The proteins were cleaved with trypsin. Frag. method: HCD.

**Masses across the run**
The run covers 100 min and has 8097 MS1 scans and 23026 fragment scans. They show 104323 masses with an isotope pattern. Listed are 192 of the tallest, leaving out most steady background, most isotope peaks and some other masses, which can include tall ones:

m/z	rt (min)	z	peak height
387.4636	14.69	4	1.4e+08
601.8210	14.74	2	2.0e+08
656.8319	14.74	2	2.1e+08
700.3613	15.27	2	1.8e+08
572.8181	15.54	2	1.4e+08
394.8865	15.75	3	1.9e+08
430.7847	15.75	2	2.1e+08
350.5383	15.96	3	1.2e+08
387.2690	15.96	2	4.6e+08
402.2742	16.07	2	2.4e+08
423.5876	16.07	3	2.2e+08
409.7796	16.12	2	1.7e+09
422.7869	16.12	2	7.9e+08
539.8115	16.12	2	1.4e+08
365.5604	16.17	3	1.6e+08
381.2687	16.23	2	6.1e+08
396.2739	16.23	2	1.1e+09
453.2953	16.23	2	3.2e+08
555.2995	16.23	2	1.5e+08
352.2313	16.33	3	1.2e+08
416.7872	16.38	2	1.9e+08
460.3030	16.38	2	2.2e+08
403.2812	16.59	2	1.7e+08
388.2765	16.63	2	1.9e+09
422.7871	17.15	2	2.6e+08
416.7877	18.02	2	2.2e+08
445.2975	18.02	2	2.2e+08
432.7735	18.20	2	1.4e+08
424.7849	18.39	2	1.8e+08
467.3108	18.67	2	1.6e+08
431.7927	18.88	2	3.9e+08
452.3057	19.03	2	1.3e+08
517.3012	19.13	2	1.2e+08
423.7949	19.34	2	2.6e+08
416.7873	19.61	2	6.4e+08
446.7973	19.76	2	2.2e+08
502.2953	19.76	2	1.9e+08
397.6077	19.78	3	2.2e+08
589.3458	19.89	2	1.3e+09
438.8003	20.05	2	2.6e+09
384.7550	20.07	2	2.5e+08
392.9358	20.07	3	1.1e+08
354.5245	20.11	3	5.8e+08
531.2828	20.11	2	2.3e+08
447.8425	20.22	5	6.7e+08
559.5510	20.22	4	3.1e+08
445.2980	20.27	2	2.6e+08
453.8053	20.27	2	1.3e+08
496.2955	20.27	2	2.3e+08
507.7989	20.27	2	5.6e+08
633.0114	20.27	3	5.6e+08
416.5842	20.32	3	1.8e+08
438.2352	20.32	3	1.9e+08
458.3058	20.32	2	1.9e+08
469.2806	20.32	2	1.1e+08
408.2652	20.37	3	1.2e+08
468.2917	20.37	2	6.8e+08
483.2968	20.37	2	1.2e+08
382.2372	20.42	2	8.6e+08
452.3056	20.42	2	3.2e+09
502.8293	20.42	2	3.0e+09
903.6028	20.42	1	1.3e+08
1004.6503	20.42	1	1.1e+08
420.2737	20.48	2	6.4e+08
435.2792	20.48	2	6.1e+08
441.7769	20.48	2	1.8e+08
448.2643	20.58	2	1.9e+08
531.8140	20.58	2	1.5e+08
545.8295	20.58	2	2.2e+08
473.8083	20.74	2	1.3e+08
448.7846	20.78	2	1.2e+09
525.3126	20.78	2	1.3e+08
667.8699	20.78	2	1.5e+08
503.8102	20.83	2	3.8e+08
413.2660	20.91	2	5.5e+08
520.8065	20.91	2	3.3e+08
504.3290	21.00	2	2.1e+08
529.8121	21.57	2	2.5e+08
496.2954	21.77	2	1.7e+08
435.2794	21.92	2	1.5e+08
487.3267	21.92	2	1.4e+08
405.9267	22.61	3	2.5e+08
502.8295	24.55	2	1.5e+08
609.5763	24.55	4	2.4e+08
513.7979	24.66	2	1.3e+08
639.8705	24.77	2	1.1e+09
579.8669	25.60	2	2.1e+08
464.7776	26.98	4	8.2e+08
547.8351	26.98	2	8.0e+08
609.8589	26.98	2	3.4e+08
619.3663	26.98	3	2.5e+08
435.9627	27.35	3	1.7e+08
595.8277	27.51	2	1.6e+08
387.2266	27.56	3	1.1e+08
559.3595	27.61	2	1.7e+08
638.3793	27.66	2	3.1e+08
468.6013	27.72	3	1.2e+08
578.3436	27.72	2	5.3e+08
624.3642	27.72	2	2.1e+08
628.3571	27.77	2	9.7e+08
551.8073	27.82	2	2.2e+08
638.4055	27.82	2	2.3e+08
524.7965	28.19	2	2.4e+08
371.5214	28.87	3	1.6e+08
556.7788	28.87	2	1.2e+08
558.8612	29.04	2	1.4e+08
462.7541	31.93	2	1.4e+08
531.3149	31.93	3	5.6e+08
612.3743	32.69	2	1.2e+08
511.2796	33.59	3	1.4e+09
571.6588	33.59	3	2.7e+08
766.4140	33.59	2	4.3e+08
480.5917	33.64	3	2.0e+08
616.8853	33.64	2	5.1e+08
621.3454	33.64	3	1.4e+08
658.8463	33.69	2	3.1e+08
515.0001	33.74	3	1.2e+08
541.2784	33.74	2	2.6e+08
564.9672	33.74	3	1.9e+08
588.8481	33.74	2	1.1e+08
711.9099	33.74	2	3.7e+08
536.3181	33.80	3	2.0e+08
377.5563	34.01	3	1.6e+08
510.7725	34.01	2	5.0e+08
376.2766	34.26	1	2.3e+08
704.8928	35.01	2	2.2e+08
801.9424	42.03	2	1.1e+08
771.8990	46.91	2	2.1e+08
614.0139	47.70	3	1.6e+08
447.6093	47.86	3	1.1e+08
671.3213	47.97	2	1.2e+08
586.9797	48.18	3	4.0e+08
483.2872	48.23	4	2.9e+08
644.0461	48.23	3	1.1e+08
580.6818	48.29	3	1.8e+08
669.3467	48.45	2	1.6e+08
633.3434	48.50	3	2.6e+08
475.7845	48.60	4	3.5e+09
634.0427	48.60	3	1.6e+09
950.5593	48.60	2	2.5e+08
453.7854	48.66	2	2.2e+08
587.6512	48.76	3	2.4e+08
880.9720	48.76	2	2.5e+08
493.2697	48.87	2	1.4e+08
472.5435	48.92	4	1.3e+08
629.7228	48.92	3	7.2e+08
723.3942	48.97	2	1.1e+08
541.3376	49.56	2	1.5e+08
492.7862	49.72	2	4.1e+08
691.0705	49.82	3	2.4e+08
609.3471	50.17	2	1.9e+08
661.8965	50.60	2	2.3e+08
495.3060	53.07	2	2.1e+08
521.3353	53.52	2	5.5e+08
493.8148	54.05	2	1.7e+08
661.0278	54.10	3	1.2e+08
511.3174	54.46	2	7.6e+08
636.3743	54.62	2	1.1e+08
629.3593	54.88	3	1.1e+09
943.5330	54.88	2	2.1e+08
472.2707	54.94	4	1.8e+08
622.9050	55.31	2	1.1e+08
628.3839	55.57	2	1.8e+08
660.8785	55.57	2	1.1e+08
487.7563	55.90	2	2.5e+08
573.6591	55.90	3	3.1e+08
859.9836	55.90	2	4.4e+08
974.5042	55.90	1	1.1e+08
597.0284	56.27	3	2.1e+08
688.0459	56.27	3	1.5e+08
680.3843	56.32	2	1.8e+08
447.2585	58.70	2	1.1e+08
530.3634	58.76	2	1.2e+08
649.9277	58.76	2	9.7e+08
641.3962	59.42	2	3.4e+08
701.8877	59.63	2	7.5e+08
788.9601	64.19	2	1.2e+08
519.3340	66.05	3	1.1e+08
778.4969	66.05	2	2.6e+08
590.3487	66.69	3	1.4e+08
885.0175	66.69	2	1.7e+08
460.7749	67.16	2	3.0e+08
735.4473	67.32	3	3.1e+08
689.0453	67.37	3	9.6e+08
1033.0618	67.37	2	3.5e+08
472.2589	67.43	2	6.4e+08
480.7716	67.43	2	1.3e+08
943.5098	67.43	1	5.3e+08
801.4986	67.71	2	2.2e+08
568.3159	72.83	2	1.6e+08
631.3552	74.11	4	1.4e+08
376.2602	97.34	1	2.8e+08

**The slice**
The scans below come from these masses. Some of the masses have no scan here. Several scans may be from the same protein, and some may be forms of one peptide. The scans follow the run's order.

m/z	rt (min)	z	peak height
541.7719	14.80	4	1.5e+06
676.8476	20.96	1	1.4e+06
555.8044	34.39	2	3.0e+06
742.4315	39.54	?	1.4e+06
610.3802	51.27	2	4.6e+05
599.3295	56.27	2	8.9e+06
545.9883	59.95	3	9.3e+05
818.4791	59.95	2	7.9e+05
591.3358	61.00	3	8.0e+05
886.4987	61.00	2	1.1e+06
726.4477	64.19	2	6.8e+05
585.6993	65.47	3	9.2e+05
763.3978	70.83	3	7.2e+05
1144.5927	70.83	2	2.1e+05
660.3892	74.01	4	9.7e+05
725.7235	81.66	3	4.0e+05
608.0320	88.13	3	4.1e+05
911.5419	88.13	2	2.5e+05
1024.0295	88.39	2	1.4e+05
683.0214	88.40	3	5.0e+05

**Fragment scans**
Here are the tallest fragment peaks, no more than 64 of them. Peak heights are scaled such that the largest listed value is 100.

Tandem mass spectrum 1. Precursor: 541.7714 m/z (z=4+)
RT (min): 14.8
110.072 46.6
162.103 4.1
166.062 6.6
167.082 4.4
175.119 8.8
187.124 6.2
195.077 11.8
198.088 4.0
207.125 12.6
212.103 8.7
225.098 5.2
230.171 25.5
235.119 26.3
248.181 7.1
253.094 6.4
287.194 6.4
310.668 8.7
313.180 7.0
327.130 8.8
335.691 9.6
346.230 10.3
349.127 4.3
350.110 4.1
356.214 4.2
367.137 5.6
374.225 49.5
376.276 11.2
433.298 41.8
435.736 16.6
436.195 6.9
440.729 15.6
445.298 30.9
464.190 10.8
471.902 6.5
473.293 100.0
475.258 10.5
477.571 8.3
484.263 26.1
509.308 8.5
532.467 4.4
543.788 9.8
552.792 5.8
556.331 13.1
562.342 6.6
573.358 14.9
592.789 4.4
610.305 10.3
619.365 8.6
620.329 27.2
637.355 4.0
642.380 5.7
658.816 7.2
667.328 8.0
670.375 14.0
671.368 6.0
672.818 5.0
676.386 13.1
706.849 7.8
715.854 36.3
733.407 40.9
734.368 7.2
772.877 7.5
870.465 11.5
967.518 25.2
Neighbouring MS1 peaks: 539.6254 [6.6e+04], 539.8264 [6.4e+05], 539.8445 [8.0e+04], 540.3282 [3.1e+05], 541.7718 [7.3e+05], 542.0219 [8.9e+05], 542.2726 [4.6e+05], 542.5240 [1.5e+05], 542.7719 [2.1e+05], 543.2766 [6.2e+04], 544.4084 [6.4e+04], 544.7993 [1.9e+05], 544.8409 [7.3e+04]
Best candidate: [+229.1629]-GSVM[+15.9949]NPNDHPHGGGEGK[+229.1629]
Assignment confidence: 99%
Peak identities: 473.29 b3 | 374.23 b2 | 110.07 imm(H) | 433.30 y2 | 733.41 y6 | 715.85 y12^2+ | 445.30 a3 | 620.33 b4 | 235.12 internal HP | 484.26 y8^2+ | 230.17 intact tag | 967.52 y8 | 435.74 y7^2+ | 670.38 b5-64 | 676.39 y5 | 556.33 b4-64 | 207.13 internal HP-28 | 870.47 y7 | 376.28 y1 | 464.19 internal PNDH | 475.26 y8-18^2+ | 346.23 a2 | 610.31 y10^2+ | 543.79 y9-18^2+ | 327.13 internal PND | 212.10 internal NP | 619.37 y4 | 477.57 y12^3+ | 667.33 y11^2+ | 706.85 y12-18^2+ | 772.88 y13^2+ | 658.82 y11-17^2+ | 734.37 b5 | 562.34 y3 | 287.19 b1 | 253.09 internal DH | 552.79 y9^2+ | 367.14 internal NDH | 225.10 internal DH-28 | 356.21 b2-18

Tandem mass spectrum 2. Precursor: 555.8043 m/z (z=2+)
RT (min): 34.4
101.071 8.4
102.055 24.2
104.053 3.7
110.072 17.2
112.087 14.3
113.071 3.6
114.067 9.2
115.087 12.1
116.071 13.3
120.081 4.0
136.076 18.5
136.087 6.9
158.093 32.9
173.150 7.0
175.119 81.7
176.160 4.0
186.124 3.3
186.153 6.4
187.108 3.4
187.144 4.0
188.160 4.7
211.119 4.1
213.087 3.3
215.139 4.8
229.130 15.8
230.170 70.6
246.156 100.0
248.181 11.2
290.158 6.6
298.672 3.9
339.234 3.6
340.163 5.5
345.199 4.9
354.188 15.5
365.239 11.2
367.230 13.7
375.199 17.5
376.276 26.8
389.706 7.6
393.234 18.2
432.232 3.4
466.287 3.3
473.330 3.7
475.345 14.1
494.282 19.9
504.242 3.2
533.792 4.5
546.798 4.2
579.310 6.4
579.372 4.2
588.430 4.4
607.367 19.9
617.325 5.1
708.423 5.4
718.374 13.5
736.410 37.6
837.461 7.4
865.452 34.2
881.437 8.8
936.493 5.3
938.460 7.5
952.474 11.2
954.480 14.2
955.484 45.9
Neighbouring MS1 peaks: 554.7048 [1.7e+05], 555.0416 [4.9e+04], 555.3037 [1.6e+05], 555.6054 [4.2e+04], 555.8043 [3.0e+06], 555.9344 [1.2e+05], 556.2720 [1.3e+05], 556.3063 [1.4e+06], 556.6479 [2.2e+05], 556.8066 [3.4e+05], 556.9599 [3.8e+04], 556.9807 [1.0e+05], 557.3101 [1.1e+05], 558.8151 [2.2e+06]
Best candidate: [+229.1629]-YTLEEAR
Assignment confidence: 99%
Peak identities: 246.16 y2 | 175.12 y1 | 230.17 intact tag | 736.41 b4 | 865.45 b5 | 158.09 y1-17 | 102.06 imm(E) | 607.37 b3 | 494.28 b2 | 136.08 imm(Y) | 393.23 b1 | 375.20 y3 | 229.13 y2-17 | 112.09 imm(R-17) | 718.37 y6 | 365.24 a1 | 837.46 a5 | 936.49 b6 | 617.33 y5 | 215.14 internal TL | 579.37 a3 | 546.80 parent-18^2+ | 187.14 internal TL-28 | 466.29 a2 | 504.24 y4

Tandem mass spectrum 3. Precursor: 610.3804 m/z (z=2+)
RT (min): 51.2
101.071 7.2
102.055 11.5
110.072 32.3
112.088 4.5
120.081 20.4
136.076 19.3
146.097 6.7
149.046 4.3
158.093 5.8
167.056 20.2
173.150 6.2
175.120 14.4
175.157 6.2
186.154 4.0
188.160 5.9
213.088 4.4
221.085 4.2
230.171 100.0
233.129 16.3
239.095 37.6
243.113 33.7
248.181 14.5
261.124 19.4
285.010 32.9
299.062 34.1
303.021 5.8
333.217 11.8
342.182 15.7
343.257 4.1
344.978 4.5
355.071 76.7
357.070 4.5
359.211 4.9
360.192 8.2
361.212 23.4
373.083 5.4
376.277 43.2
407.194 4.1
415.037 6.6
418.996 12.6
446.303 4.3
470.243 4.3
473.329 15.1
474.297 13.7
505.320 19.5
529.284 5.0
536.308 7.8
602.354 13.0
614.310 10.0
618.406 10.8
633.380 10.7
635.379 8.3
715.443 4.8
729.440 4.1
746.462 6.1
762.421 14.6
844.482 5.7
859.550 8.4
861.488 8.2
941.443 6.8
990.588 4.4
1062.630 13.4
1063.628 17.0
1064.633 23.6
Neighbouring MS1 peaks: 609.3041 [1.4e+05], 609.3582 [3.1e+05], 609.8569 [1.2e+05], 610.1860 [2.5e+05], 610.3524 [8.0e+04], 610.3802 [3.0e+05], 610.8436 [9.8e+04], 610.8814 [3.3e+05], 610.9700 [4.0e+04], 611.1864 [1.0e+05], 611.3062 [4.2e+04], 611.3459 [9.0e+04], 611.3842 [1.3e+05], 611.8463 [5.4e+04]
Best candidate: [+229.1629]-MLAGLEK[+229.1629]
Assignment confidence: 70%
Peak identities: 230.17 intact tag | 376.28 y1 | 361.21 b1 | 505.32 y2 | 474.30 b2 | 602.35 b4 | 333.22 a1 | 102.06 imm(E) | 618.41 y3 | 859.55 y6 | 746.46 y5 | 844.48 b6 | 715.44 b5 | 446.30 a2 | 729.44 y5-17

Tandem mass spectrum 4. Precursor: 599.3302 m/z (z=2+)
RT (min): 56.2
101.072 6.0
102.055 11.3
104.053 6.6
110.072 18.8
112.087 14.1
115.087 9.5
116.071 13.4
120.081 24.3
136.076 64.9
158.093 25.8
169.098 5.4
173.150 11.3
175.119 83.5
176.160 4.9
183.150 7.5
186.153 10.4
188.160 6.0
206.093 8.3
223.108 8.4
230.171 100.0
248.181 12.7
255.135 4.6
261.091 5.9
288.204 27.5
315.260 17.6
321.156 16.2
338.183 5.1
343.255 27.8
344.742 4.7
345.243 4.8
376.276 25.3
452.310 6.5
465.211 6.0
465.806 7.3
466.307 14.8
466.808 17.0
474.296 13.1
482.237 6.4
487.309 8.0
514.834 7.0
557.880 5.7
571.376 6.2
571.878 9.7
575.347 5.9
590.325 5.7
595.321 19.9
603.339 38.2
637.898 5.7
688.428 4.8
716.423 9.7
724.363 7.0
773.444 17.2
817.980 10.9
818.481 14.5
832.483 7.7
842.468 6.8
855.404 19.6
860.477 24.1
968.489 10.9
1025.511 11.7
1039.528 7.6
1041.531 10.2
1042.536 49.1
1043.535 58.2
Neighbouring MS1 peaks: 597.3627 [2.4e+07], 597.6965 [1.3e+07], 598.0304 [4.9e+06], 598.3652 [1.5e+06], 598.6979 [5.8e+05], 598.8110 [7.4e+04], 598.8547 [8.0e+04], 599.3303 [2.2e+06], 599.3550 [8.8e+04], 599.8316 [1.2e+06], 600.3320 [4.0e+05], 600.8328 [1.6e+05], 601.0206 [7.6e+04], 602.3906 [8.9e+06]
Best candidate: [+229.1629]-LMEIGSYR
Assignment confidence: 99%
Peak identities: 230.17 intact tag | 175.12 y1 | 136.08 imm(Y) | 603.34 b3 | 343.26 b1 | 158.09 y1-17 | 860.48 b6 | 595.32 y5 | 855.40 y7 | 315.26 a1 | 773.44 b5 | 321.16 y2-17 | 112.09 imm(R-17) | 474.30 b2 | 102.06 imm(E) | 716.42 b4 | 832.48 a6 | 724.36 y6 | 842.47 b6-18 | 104.05 imm(M) | 482.24 y4 | 465.21 y4-17 | 575.35 a3 | 261.09 internal ME | 590.33 parent-18^2+ | 338.18 y2 | 688.43 a4

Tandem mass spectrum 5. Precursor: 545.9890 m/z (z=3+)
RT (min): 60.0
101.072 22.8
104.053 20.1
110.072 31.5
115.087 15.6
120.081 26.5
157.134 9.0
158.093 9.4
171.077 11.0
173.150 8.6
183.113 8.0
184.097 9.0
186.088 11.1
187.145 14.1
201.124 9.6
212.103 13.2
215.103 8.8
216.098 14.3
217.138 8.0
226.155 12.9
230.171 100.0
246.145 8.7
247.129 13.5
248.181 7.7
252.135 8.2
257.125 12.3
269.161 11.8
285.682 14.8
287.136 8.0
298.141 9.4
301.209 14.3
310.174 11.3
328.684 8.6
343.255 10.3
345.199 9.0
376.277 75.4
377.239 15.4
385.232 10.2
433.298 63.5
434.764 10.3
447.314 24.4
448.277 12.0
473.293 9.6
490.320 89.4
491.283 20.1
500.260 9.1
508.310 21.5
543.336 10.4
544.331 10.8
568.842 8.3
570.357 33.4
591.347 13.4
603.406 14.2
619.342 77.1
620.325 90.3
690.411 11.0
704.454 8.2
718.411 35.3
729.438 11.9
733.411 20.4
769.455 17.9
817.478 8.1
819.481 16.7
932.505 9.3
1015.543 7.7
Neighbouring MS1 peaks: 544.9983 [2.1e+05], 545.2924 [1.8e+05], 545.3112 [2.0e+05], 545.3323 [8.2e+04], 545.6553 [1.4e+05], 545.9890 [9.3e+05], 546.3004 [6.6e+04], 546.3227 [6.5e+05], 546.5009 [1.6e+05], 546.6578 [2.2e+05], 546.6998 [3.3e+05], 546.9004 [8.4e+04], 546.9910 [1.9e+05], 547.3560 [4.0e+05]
Best candidate: [+229.1629]-FNQVVDTINK[+229.1629]
Assignment confidence: 99%
Peak identities: 230.17 intact tag | 490.32 y2 | 619.34 b3 | 376.28 y1 | 718.41 b4 | 120.08 imm(F) | 101.07 imm(Q) | 491.28 b2 | 819.48 y5 | 377.24 b1 | 603.41 y3 | 591.35 a3 | 690.41 a4 | 473.29 y2-17 | 932.51 b6 | 704.45 y4 | 817.48 b5 | 1015.54 b7-18

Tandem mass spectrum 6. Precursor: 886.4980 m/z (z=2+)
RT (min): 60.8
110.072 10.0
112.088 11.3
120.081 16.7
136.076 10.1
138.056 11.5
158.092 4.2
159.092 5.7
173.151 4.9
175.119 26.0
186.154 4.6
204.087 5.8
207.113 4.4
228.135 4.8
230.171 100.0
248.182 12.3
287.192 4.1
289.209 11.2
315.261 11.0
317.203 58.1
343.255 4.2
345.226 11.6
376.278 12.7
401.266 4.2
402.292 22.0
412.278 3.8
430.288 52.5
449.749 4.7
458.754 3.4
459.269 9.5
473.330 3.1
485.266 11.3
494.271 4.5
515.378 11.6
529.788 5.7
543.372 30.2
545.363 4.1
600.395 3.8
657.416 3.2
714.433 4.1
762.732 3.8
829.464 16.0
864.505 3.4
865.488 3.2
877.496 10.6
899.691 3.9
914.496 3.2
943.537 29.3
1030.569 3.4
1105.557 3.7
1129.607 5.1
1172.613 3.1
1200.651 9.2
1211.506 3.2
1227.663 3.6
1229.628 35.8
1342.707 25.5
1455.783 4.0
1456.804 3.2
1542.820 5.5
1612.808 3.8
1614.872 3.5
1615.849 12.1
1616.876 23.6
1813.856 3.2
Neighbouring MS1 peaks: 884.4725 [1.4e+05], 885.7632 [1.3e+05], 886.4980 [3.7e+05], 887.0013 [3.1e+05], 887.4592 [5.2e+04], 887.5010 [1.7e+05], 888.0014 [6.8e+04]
Best candidate: [+229.1629]-SIIGGGDSAAAAINLGR
Assignment confidence: 99%
Peak identities: 230.17 intact tag | 317.20 b1 | 430.29 b2 | 1229.63 y14 | 543.37 b3 | 943.54 y10 | 175.12 y1 | 1342.71 y15 | 402.29 a2 | 829.46 b7 | 515.38 a3 | 345.23 y3 | 112.09 imm(R-17) | 289.21 a1 | 877.50 parent-18^2+ | 459.27 y4 | 1200.65 b12 | 529.79 y11^2+ | 1129.61 b11 | 228.14 internal IN | 158.09 y1-17 | 714.43 b6 | 1455.78 y16 | 412.28 b2-18 | 600.40 b4 | 657.42 b5 | 1172.61 y13

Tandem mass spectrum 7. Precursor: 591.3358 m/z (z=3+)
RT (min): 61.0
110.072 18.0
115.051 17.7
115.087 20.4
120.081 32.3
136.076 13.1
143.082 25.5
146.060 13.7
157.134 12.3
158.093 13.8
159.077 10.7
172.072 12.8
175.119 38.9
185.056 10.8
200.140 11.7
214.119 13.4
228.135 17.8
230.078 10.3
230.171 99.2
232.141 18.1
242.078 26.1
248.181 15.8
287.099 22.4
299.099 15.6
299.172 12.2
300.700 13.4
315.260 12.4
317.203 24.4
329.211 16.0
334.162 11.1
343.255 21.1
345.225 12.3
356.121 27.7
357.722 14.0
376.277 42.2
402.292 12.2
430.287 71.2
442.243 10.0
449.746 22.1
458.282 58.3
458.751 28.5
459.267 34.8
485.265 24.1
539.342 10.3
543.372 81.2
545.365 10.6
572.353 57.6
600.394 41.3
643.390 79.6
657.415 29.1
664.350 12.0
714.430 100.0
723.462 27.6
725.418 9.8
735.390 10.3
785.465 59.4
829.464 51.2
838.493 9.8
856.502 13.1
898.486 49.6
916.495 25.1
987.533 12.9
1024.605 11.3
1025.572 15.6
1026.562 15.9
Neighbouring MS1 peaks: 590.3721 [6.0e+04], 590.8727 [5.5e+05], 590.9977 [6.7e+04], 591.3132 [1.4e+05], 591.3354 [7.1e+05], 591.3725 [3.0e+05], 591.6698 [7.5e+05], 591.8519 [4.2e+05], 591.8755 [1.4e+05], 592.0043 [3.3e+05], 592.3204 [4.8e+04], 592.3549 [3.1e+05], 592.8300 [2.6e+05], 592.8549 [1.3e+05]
Same neutral mass as scan 6, in a different charge state and at about the same time. Recurring here: scan 6's b3, b4, b5, b6, b7, y1, y3 and y4.
Best candidate: [+229.1629]-SIIGGGDSAAAAINLGR
Assignment confidence: 99%
Peak identities: 714.43 b6 | 230.17 intact tag | 543.37 b3 | 643.39 y6 | 430.29 b2 | 785.47 y8 | 572.35 y5 | 829.46 b7 | 898.49 b8-18 | 600.39 b4 | 175.12 y1 | 459.27 y4 | 657.42 b5 | 143.08 internal AA | 916.50 b8 | 317.20 b1 | 287.10 internal GGGD | 115.09 internal AA-28 | 232.14 y2 | 228.14 internal IN | 115.05 internal GG | 357.72 y7^2+ | 158.09 y1-17 | 214.12 internal AAA | 856.50 y9 | 987.53 b9 | 172.07 internal GGG | 345.23 y3 | 402.29 a2 | 299.17 internal AIN | 200.14 internal IN-28 | 159.08 internal SA | 230.08 internal GGD | 442.24 y4-17

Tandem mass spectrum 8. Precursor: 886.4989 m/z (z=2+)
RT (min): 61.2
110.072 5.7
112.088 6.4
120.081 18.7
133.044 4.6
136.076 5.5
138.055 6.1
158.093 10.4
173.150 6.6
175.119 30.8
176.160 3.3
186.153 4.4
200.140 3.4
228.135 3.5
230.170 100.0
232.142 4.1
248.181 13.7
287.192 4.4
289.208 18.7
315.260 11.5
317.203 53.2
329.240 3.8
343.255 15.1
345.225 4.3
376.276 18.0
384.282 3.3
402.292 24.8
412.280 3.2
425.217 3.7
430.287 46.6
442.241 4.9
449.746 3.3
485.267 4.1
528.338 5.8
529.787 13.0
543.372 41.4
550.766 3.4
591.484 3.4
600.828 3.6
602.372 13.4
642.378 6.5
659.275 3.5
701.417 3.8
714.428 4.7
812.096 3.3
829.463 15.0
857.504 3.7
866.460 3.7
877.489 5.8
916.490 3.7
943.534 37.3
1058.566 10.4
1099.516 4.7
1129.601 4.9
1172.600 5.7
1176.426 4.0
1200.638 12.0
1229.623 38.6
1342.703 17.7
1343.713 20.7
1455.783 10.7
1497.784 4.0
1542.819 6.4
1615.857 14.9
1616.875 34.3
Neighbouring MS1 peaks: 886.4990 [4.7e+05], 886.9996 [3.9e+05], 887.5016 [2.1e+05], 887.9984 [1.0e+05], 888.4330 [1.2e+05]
Same precursor as scan 6 and at about the same time. The peaks in common include scan 6's y1, y3, y10, y11^2+, y13, y14, y15 and y16.
Best candidate: [+229.1629]-SIIGGGDSAAAAINLGR
Assignment confidence: 99%
Peak identities: 230.17 intact tag | 317.20 b1 | 430.29 b2 | 543.37 b3 | 1229.62 y14 | 943.53 y10 | 175.12 y1 | 402.29 a2 | 1343.71 y15 isotope | 289.21 a1 | 1342.70 y15 | 829.46 b7 | 529.79 y11^2+ | 1200.64 b12 | 1455.78 y16 | 1058.57 b10 | 158.09 y1-17 | 112.09 imm(R-17) | 877.49 parent-18^2+ | 1172.60 y13 | 442.24 y4-17 | 1129.60 b11 | 714.43 b6 | 345.23 y3 | 232.14 y2 | 916.49 b8 | 228.14 internal IN | 200.14 internal IN-28 | 412.28 b2-18

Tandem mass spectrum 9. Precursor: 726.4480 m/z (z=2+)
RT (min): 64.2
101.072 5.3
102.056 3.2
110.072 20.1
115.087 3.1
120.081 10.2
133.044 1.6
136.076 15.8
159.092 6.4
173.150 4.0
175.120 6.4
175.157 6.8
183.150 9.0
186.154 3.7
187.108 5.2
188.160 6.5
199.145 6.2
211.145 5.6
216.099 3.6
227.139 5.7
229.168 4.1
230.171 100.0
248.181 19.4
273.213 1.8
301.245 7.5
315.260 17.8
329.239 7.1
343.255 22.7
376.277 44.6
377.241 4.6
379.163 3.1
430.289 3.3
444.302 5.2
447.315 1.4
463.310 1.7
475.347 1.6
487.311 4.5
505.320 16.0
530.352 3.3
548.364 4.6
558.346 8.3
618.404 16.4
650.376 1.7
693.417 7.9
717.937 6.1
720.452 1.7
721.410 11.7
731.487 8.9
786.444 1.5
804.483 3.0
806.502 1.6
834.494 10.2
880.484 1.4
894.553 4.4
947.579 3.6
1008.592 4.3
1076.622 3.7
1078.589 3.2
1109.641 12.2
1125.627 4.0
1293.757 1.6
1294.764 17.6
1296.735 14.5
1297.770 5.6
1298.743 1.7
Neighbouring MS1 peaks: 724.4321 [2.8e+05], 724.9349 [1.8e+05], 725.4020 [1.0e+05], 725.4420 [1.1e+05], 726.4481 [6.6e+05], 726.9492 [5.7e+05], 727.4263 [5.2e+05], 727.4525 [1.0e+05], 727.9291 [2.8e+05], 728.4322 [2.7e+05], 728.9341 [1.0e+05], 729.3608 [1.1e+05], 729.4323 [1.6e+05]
Best candidate: [+42.0106]-SK[+229.1629]YAIEIK[+229.1629]
Assignment confidence: 40%
Other contenders: [+42.0106]-SK[+229.1629]YAIIEK[+229.1629] (confidence 15%)
The order of two neighbouring residues is in doubt.
Peak identities under the best match: 230.17 intact tag | 376.28 y1 | 618.40 y3 | 136.08 imm(Y) | 721.41 b4 | 834.49 b5 | 731.49 y4 | 693.42 a4 | 717.94 parent-17^2+ | 487.31 b2 | 1076.62 b7 | 947.58 y6-18 | 102.06 a1 | 650.38 b3 | 806.50 a5

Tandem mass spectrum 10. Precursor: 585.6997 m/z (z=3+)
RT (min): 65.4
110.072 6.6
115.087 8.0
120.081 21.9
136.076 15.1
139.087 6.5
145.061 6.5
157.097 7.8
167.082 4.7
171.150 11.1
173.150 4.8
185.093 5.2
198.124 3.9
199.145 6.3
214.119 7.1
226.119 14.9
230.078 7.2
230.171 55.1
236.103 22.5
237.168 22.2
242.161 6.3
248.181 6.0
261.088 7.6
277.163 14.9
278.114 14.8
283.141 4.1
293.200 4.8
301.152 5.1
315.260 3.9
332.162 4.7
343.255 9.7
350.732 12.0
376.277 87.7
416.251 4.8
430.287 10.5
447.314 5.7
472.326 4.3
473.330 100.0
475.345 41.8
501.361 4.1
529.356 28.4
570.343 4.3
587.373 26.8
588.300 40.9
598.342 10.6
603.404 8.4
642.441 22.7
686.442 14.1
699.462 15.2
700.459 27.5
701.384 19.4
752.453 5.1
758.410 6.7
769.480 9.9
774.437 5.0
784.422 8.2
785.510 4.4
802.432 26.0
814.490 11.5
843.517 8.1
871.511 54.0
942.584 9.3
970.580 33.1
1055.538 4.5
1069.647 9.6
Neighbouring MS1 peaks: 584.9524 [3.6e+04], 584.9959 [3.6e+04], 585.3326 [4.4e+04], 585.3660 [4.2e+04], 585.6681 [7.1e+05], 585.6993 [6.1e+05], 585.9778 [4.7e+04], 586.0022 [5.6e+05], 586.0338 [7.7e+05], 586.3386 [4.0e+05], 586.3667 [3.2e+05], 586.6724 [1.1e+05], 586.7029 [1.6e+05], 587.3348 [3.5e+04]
Best candidate: [+229.1629]-ISVIGN[+0.9840]GVVVNPK[+229.1629]
Assignment confidence: 98%
Peak identities: 473.33 y2 | 376.28 y1 | 230.17 intact tag | 871.51 b7 | 970.58 b8 | 529.36 b3 | 587.37 y3 | 642.44 b4 | 237.17 y2^2+ | 699.46 b5 | 686.44 y4 | 814.49 b6 | 171.15 internal VV-28 | 430.29 b2 | 343.26 b1 | 1069.65 b9 | 942.58 a8 | 843.52 a7 | 157.10 internal GV | 230.08 internal GN[+0.9840]G | 214.12 internal VN | 199.15 internal VV | 785.51 y5 | 570.34 y3-17 | 501.36 a3 | 315.26 a1

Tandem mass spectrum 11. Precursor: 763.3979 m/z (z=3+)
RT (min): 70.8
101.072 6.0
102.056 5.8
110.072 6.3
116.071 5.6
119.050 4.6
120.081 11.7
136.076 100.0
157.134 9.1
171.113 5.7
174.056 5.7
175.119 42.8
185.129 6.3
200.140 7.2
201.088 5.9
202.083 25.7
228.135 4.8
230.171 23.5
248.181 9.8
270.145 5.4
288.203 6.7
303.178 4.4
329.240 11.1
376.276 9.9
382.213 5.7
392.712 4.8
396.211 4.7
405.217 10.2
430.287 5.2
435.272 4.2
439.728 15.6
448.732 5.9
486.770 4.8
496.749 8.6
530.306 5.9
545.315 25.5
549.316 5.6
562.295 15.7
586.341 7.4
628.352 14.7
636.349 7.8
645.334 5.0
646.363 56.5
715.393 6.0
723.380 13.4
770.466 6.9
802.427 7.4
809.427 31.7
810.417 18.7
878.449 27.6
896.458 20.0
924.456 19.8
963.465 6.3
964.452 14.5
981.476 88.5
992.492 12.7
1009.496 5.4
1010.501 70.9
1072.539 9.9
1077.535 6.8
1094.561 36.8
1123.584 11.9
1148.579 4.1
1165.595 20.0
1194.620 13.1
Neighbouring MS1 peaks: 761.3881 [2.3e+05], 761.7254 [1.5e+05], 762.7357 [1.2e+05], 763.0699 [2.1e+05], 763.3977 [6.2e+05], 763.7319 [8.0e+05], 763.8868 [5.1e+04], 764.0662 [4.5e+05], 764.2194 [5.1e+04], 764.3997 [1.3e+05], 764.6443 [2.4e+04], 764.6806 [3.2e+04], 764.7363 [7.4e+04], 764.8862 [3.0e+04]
Best candidate: [+229.1629]-VTDTYSNLAIGNSSSNFLR
Assignment confidence: 99%
Peak identities: 136.08 imm(Y) | 981.48 y9 | 1010.50 b7 | 646.36 b4 | 175.12 y1 | 1094.56 y10 | 809.43 b5 | 878.45 b6-18 | 202.08 internal SN | 545.32 b3 | 230.17 intact tag | 1165.60 y11 | 896.46 b6 | 924.46 y8 | 810.42 y7 | 628.35 b4-18 | 964.45 y9-17 | 723.38 y6 | 1194.62 b9 | 992.49 b7-18 | 1123.58 b8 | 120.08 imm(F) | 329.24 b1 | 157.13 internal LA-28 | 636.35 y5 | 200.14 internal NL-28 | 1077.54 y10-17 | 288.20 y2 | 963.47 y9-18 | 185.13 internal LA | 171.11 internal IG | 549.32 y4 | 430.29 b2 | 228.14 internal NL | 435.27 y3 | 1148.58 y11-17

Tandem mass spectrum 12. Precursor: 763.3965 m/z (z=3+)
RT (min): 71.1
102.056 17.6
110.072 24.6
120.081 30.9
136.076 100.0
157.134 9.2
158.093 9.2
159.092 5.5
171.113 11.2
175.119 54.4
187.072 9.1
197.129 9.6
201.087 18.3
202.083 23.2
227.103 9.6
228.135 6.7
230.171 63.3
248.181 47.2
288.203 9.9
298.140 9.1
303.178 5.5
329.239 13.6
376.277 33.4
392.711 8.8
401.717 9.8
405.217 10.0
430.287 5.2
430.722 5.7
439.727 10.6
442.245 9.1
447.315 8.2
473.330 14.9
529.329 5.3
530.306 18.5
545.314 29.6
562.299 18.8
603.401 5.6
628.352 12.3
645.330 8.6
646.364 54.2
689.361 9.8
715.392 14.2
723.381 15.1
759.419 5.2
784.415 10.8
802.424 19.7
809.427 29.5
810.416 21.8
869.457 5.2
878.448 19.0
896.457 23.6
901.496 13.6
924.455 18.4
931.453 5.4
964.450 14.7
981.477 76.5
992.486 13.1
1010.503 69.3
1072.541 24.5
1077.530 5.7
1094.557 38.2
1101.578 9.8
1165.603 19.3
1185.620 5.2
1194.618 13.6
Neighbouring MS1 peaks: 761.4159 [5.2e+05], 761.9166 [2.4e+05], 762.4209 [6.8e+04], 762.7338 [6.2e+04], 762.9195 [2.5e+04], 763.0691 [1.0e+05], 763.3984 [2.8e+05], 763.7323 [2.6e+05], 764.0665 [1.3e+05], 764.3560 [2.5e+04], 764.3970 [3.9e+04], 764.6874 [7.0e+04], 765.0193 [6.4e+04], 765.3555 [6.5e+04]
Same precursor as scan 11 and at about the same time. The peaks in common include that scan's y1, y2, y6, y7, y8, y9, y10 and y11.
Best candidate: [+229.1629]-VTDTYSNLAIGNSSSNFLR
Assignment confidence: 99%
Peak identities: 136.08 imm(Y) | 981.48 y9 | 1010.50 b7 | 230.17 intact tag | 175.12 y1 | 646.36 b4 | 1094.56 y10 | 120.08 imm(F) | 545.31 b3 | 809.43 b5 | 896.46 b6 | 202.08 internal SN | 810.42 y7 | 1165.60 y11 | 878.45 b6-18 | 924.46 y8 | 723.38 y6 | 964.45 y9-17 | 329.24 b1 | 1194.62 b9 | 992.49 b7-18 | 628.35 b4-18 | 171.11 internal IG | 288.20 y2 | 158.09 y1-17 | 228.14 internal NL | 1077.53 y10-17 | 430.29 b2

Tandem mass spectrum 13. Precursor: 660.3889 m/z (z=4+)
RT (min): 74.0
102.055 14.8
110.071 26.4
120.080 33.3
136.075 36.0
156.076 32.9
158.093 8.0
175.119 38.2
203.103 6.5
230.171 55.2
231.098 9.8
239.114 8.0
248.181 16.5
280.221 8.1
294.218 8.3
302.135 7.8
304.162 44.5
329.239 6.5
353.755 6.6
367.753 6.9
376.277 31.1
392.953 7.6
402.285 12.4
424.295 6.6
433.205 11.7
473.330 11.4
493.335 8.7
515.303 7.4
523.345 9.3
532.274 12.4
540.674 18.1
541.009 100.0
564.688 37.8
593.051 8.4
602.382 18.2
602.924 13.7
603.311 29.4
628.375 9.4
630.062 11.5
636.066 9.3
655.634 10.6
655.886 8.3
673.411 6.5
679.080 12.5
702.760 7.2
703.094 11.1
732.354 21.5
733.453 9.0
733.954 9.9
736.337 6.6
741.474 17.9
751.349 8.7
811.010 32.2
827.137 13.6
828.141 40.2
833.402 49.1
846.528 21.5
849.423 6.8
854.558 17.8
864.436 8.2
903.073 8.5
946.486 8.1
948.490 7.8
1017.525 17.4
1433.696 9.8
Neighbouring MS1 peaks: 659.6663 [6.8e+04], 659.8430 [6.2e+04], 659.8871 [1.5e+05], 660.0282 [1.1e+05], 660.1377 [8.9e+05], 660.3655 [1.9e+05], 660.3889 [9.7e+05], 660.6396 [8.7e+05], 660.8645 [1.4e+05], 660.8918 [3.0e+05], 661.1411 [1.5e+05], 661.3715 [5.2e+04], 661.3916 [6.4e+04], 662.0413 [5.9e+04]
Best candidate: [+229.1629]-K[+229.1629]FLK[+229.1629]PGFDAITEAVEER picked at isotope +1
Assignment confidence: 99%
Peak identities: 541.01 b8^3+ | 230.17 intact tag | 833.40 y7 | 304.16 y2 | 175.12 y1 | 564.69 b9^3+ | 120.08 imm(F) | 811.01 b8^2+ | 603.31 y5 | 732.35 y6 | 846.53 b9^2+ | 602.38 b10^3+ | 1017.53 y9 | 102.06 imm(E) | 602.92 b4^2+ | 679.08 b12^3+ | 532.27 y4 | 402.29 b4^3+ | 433.21 y3 | 703.09 b13^3+ isotope | 655.63 parent-18^4+ | 1433.70 y13 | 231.10 internal TE | 636.07 b11^3+ | 903.07 b10^2+ | 655.89 parent-17^4+ | 294.22 b1^2+ | 946.49 y8 | 158.09 y1-17 | 302.14 internal TEA | 702.76 b13^3+ | 367.75 b2^2+ | 424.30 b3^2+ | 203.10 internal TE-28

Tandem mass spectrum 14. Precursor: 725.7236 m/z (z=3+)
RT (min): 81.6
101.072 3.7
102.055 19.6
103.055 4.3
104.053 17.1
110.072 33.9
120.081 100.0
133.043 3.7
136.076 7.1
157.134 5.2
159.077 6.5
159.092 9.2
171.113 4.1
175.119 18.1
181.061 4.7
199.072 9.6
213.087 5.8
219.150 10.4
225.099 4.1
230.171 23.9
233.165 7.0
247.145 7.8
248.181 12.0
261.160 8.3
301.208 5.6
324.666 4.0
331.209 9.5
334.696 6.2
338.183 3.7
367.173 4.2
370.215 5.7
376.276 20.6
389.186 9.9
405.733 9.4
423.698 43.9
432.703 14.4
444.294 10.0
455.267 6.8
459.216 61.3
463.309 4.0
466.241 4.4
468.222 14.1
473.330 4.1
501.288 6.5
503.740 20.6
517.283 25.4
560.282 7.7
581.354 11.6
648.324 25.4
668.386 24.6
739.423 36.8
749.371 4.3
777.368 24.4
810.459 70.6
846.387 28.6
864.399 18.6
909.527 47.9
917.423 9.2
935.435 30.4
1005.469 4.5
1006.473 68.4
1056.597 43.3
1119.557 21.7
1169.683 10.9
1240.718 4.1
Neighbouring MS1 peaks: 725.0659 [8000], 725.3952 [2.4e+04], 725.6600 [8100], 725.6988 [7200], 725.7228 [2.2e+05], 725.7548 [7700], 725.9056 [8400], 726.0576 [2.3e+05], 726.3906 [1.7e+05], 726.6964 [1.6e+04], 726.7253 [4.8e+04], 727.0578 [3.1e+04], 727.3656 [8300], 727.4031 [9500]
Best candidate: [+229.1629]-ASEMESAALFVAASHLGVR
Assignment confidence: 99%
Peak identities: 120.08 imm(F) | 810.46 y8 | 1006.47 b8 | 909.53 y9 | 1056.60 y10 | 739.42 y7 | 110.07 imm(H) | 935.44 b7 | 846.39 b6-18 | 648.32 b4 | 517.28 b3 | 668.39 y6 | 777.37 b5 | 230.17 intact tag | 1119.56 b9 | 102.06 imm(E) | 864.40 b6 | 175.12 y1 | 104.05 imm(M) | 581.35 y5 | 1169.68 y11 | 219.15 internal FV-28 | 444.29 y4 | 331.21 y3 | 405.73 y8^2+ | 917.42 b7-18 | 261.16 internal LF | 247.15 internal FV | 233.17 internal LF-28 | 455.27 y9^2+ | 159.08 internal SA | 334.70 y6^2+ | 370.22 y7^2+ | 301.21 b1 | 749.37 a5 | 367.17 internal AASH | 171.11 internal VA | 225.10 internal SH | 1240.72 y12 | 338.18 internal SHL

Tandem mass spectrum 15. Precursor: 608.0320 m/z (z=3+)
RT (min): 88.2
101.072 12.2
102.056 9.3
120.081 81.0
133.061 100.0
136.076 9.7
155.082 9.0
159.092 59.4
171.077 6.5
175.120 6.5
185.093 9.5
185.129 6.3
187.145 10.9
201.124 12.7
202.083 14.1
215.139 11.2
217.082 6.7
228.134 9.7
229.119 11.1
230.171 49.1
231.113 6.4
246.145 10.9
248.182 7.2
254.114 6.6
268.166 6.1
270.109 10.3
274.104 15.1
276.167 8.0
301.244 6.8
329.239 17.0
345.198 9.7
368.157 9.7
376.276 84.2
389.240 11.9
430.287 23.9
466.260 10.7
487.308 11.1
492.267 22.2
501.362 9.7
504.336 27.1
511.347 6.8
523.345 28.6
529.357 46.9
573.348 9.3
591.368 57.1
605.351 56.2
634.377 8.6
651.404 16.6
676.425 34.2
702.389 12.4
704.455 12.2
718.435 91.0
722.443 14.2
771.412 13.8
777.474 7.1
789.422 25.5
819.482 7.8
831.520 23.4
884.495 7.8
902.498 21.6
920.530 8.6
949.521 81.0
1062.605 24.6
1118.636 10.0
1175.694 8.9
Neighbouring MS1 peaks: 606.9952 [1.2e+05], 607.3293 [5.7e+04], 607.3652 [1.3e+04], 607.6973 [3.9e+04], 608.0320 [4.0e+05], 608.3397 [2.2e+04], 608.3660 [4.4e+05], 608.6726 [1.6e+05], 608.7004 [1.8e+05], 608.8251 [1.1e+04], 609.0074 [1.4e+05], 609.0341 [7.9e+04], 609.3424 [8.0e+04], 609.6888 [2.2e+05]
Best candidate: [+229.1629]-DFLLIATDLSQK[+229.1629]
Assignment confidence: 99%
Peak identities: 718.44 b4 | 376.28 y1 | 120.08 imm(F) | 591.37 y3 | 605.35 b3 | 230.17 intact tag | 504.34 y2 | 831.52 b5 | 492.27 b2 | 101.07 imm(Q) | 704.46 y4 | 487.31 y2-17 | 1118.64 b8 | 345.20 b1 | 920.53 y6 | 819.48 y5

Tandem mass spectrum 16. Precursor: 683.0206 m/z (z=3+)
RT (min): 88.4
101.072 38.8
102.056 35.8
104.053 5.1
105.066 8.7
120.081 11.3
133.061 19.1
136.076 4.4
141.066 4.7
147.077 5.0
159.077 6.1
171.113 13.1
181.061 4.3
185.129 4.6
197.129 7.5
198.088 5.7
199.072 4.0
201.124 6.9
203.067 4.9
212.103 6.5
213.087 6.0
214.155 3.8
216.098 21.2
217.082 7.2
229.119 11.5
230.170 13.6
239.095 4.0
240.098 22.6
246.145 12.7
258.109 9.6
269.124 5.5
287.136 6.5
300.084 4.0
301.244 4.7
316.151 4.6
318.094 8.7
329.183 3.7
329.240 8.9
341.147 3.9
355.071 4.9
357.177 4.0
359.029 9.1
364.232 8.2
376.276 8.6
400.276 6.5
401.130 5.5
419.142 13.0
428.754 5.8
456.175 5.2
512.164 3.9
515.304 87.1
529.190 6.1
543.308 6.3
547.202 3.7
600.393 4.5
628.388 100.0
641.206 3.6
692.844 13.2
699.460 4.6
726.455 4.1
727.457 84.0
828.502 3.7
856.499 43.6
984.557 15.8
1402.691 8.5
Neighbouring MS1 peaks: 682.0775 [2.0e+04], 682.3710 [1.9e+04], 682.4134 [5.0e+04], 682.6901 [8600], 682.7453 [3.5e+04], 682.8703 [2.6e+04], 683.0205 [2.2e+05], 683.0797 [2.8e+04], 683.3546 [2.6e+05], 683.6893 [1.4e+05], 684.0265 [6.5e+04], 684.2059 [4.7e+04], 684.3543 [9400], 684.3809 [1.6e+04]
Best candidate: [+229.1629]-VADIVEQTDSDIASQIGG
Assignment confidence: 99%
Peak identities: 628.39 b4 | 515.30 b3 | 727.46 b5 | 856.50 b6 | 101.07 imm(Q) | 102.06 imm(E) | 240.10 internal EQ-18 | 216.10 internal SQ | 133.06 y2 | 984.56 b7 | 230.17 intact tag | 171.11 internal IG | 419.14 internal TDSD | 246.15 y3 | 229.12 internal DI | 258.11 internal EQ | 329.24 b1 | 318.09 internal DSD | 1402.69 b11 | 217.08 internal TD | 201.12 internal DI-28 | 287.14 internal ASQ | 400.28 b2 | 159.08 internal AS | 198.09 internal SQ-18 | 269.12 internal ASQ-18 | 203.07 internal DS | 301.24 a1 | 141.07 internal AS-18 | 185.13 internal IA | 699.46 a5 | 316.15 internal SDI | 600.39 a4 | 300.08 internal DSD-18 | 199.07 internal TD-18 | 357.18 y4-17 | 329.18 internal SQI | 828.50 a6

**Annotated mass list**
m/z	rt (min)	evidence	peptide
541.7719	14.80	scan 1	[+229.1629]-GSVM[+15.9949]NPNDHPHGGGEGK[+229.1629]
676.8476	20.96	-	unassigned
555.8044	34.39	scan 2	[+229.1629]-YTLEEAR
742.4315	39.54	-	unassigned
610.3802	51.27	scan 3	[+229.1629]-MLAGLEK[+229.1629] (uncertain)
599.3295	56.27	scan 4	[+229.1629]-LMEIGSYR
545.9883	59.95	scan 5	[+229.1629]-FNQVVDTINK[+229.1629]
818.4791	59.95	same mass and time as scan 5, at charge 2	[+229.1629]-FNQVVDTINK[+229.1629]
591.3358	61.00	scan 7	[+229.1629]-SIIGGGDSAAAAINLGR
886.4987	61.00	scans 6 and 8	[+229.1629]-SIIGGGDSAAAAINLGR
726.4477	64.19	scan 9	[+42.0106]-SK[+229.1629]YAIEIK[+229.1629] (only a guess)
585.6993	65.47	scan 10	[+229.1629]-ISVIGN[+0.9840]GVVVNPK[+229.1629]
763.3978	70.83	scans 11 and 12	[+229.1629]-VTDTYSNLAIGNSSSNFLR
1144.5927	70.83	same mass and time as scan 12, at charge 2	[+229.1629]-VTDTYSNLAIGNSSSNFLR
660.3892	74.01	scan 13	[+229.1629]-K[+229.1629]FLK[+229.1629]PGFDAITEAVEER picked at isotope +1
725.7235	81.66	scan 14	[+229.1629]-ASEMESAALFVAASHLGVR
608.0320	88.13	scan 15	[+229.1629]-DFLLIATDLSQK[+229.1629]
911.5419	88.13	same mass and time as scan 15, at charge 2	[+229.1629]-DFLLIATDLSQK[+229.1629]
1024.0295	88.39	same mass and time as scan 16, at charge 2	[+229.1629]-VADIVEQTDSDIASQIGG
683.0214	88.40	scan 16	[+229.1629]-VADIVEQTDSDIASQIGG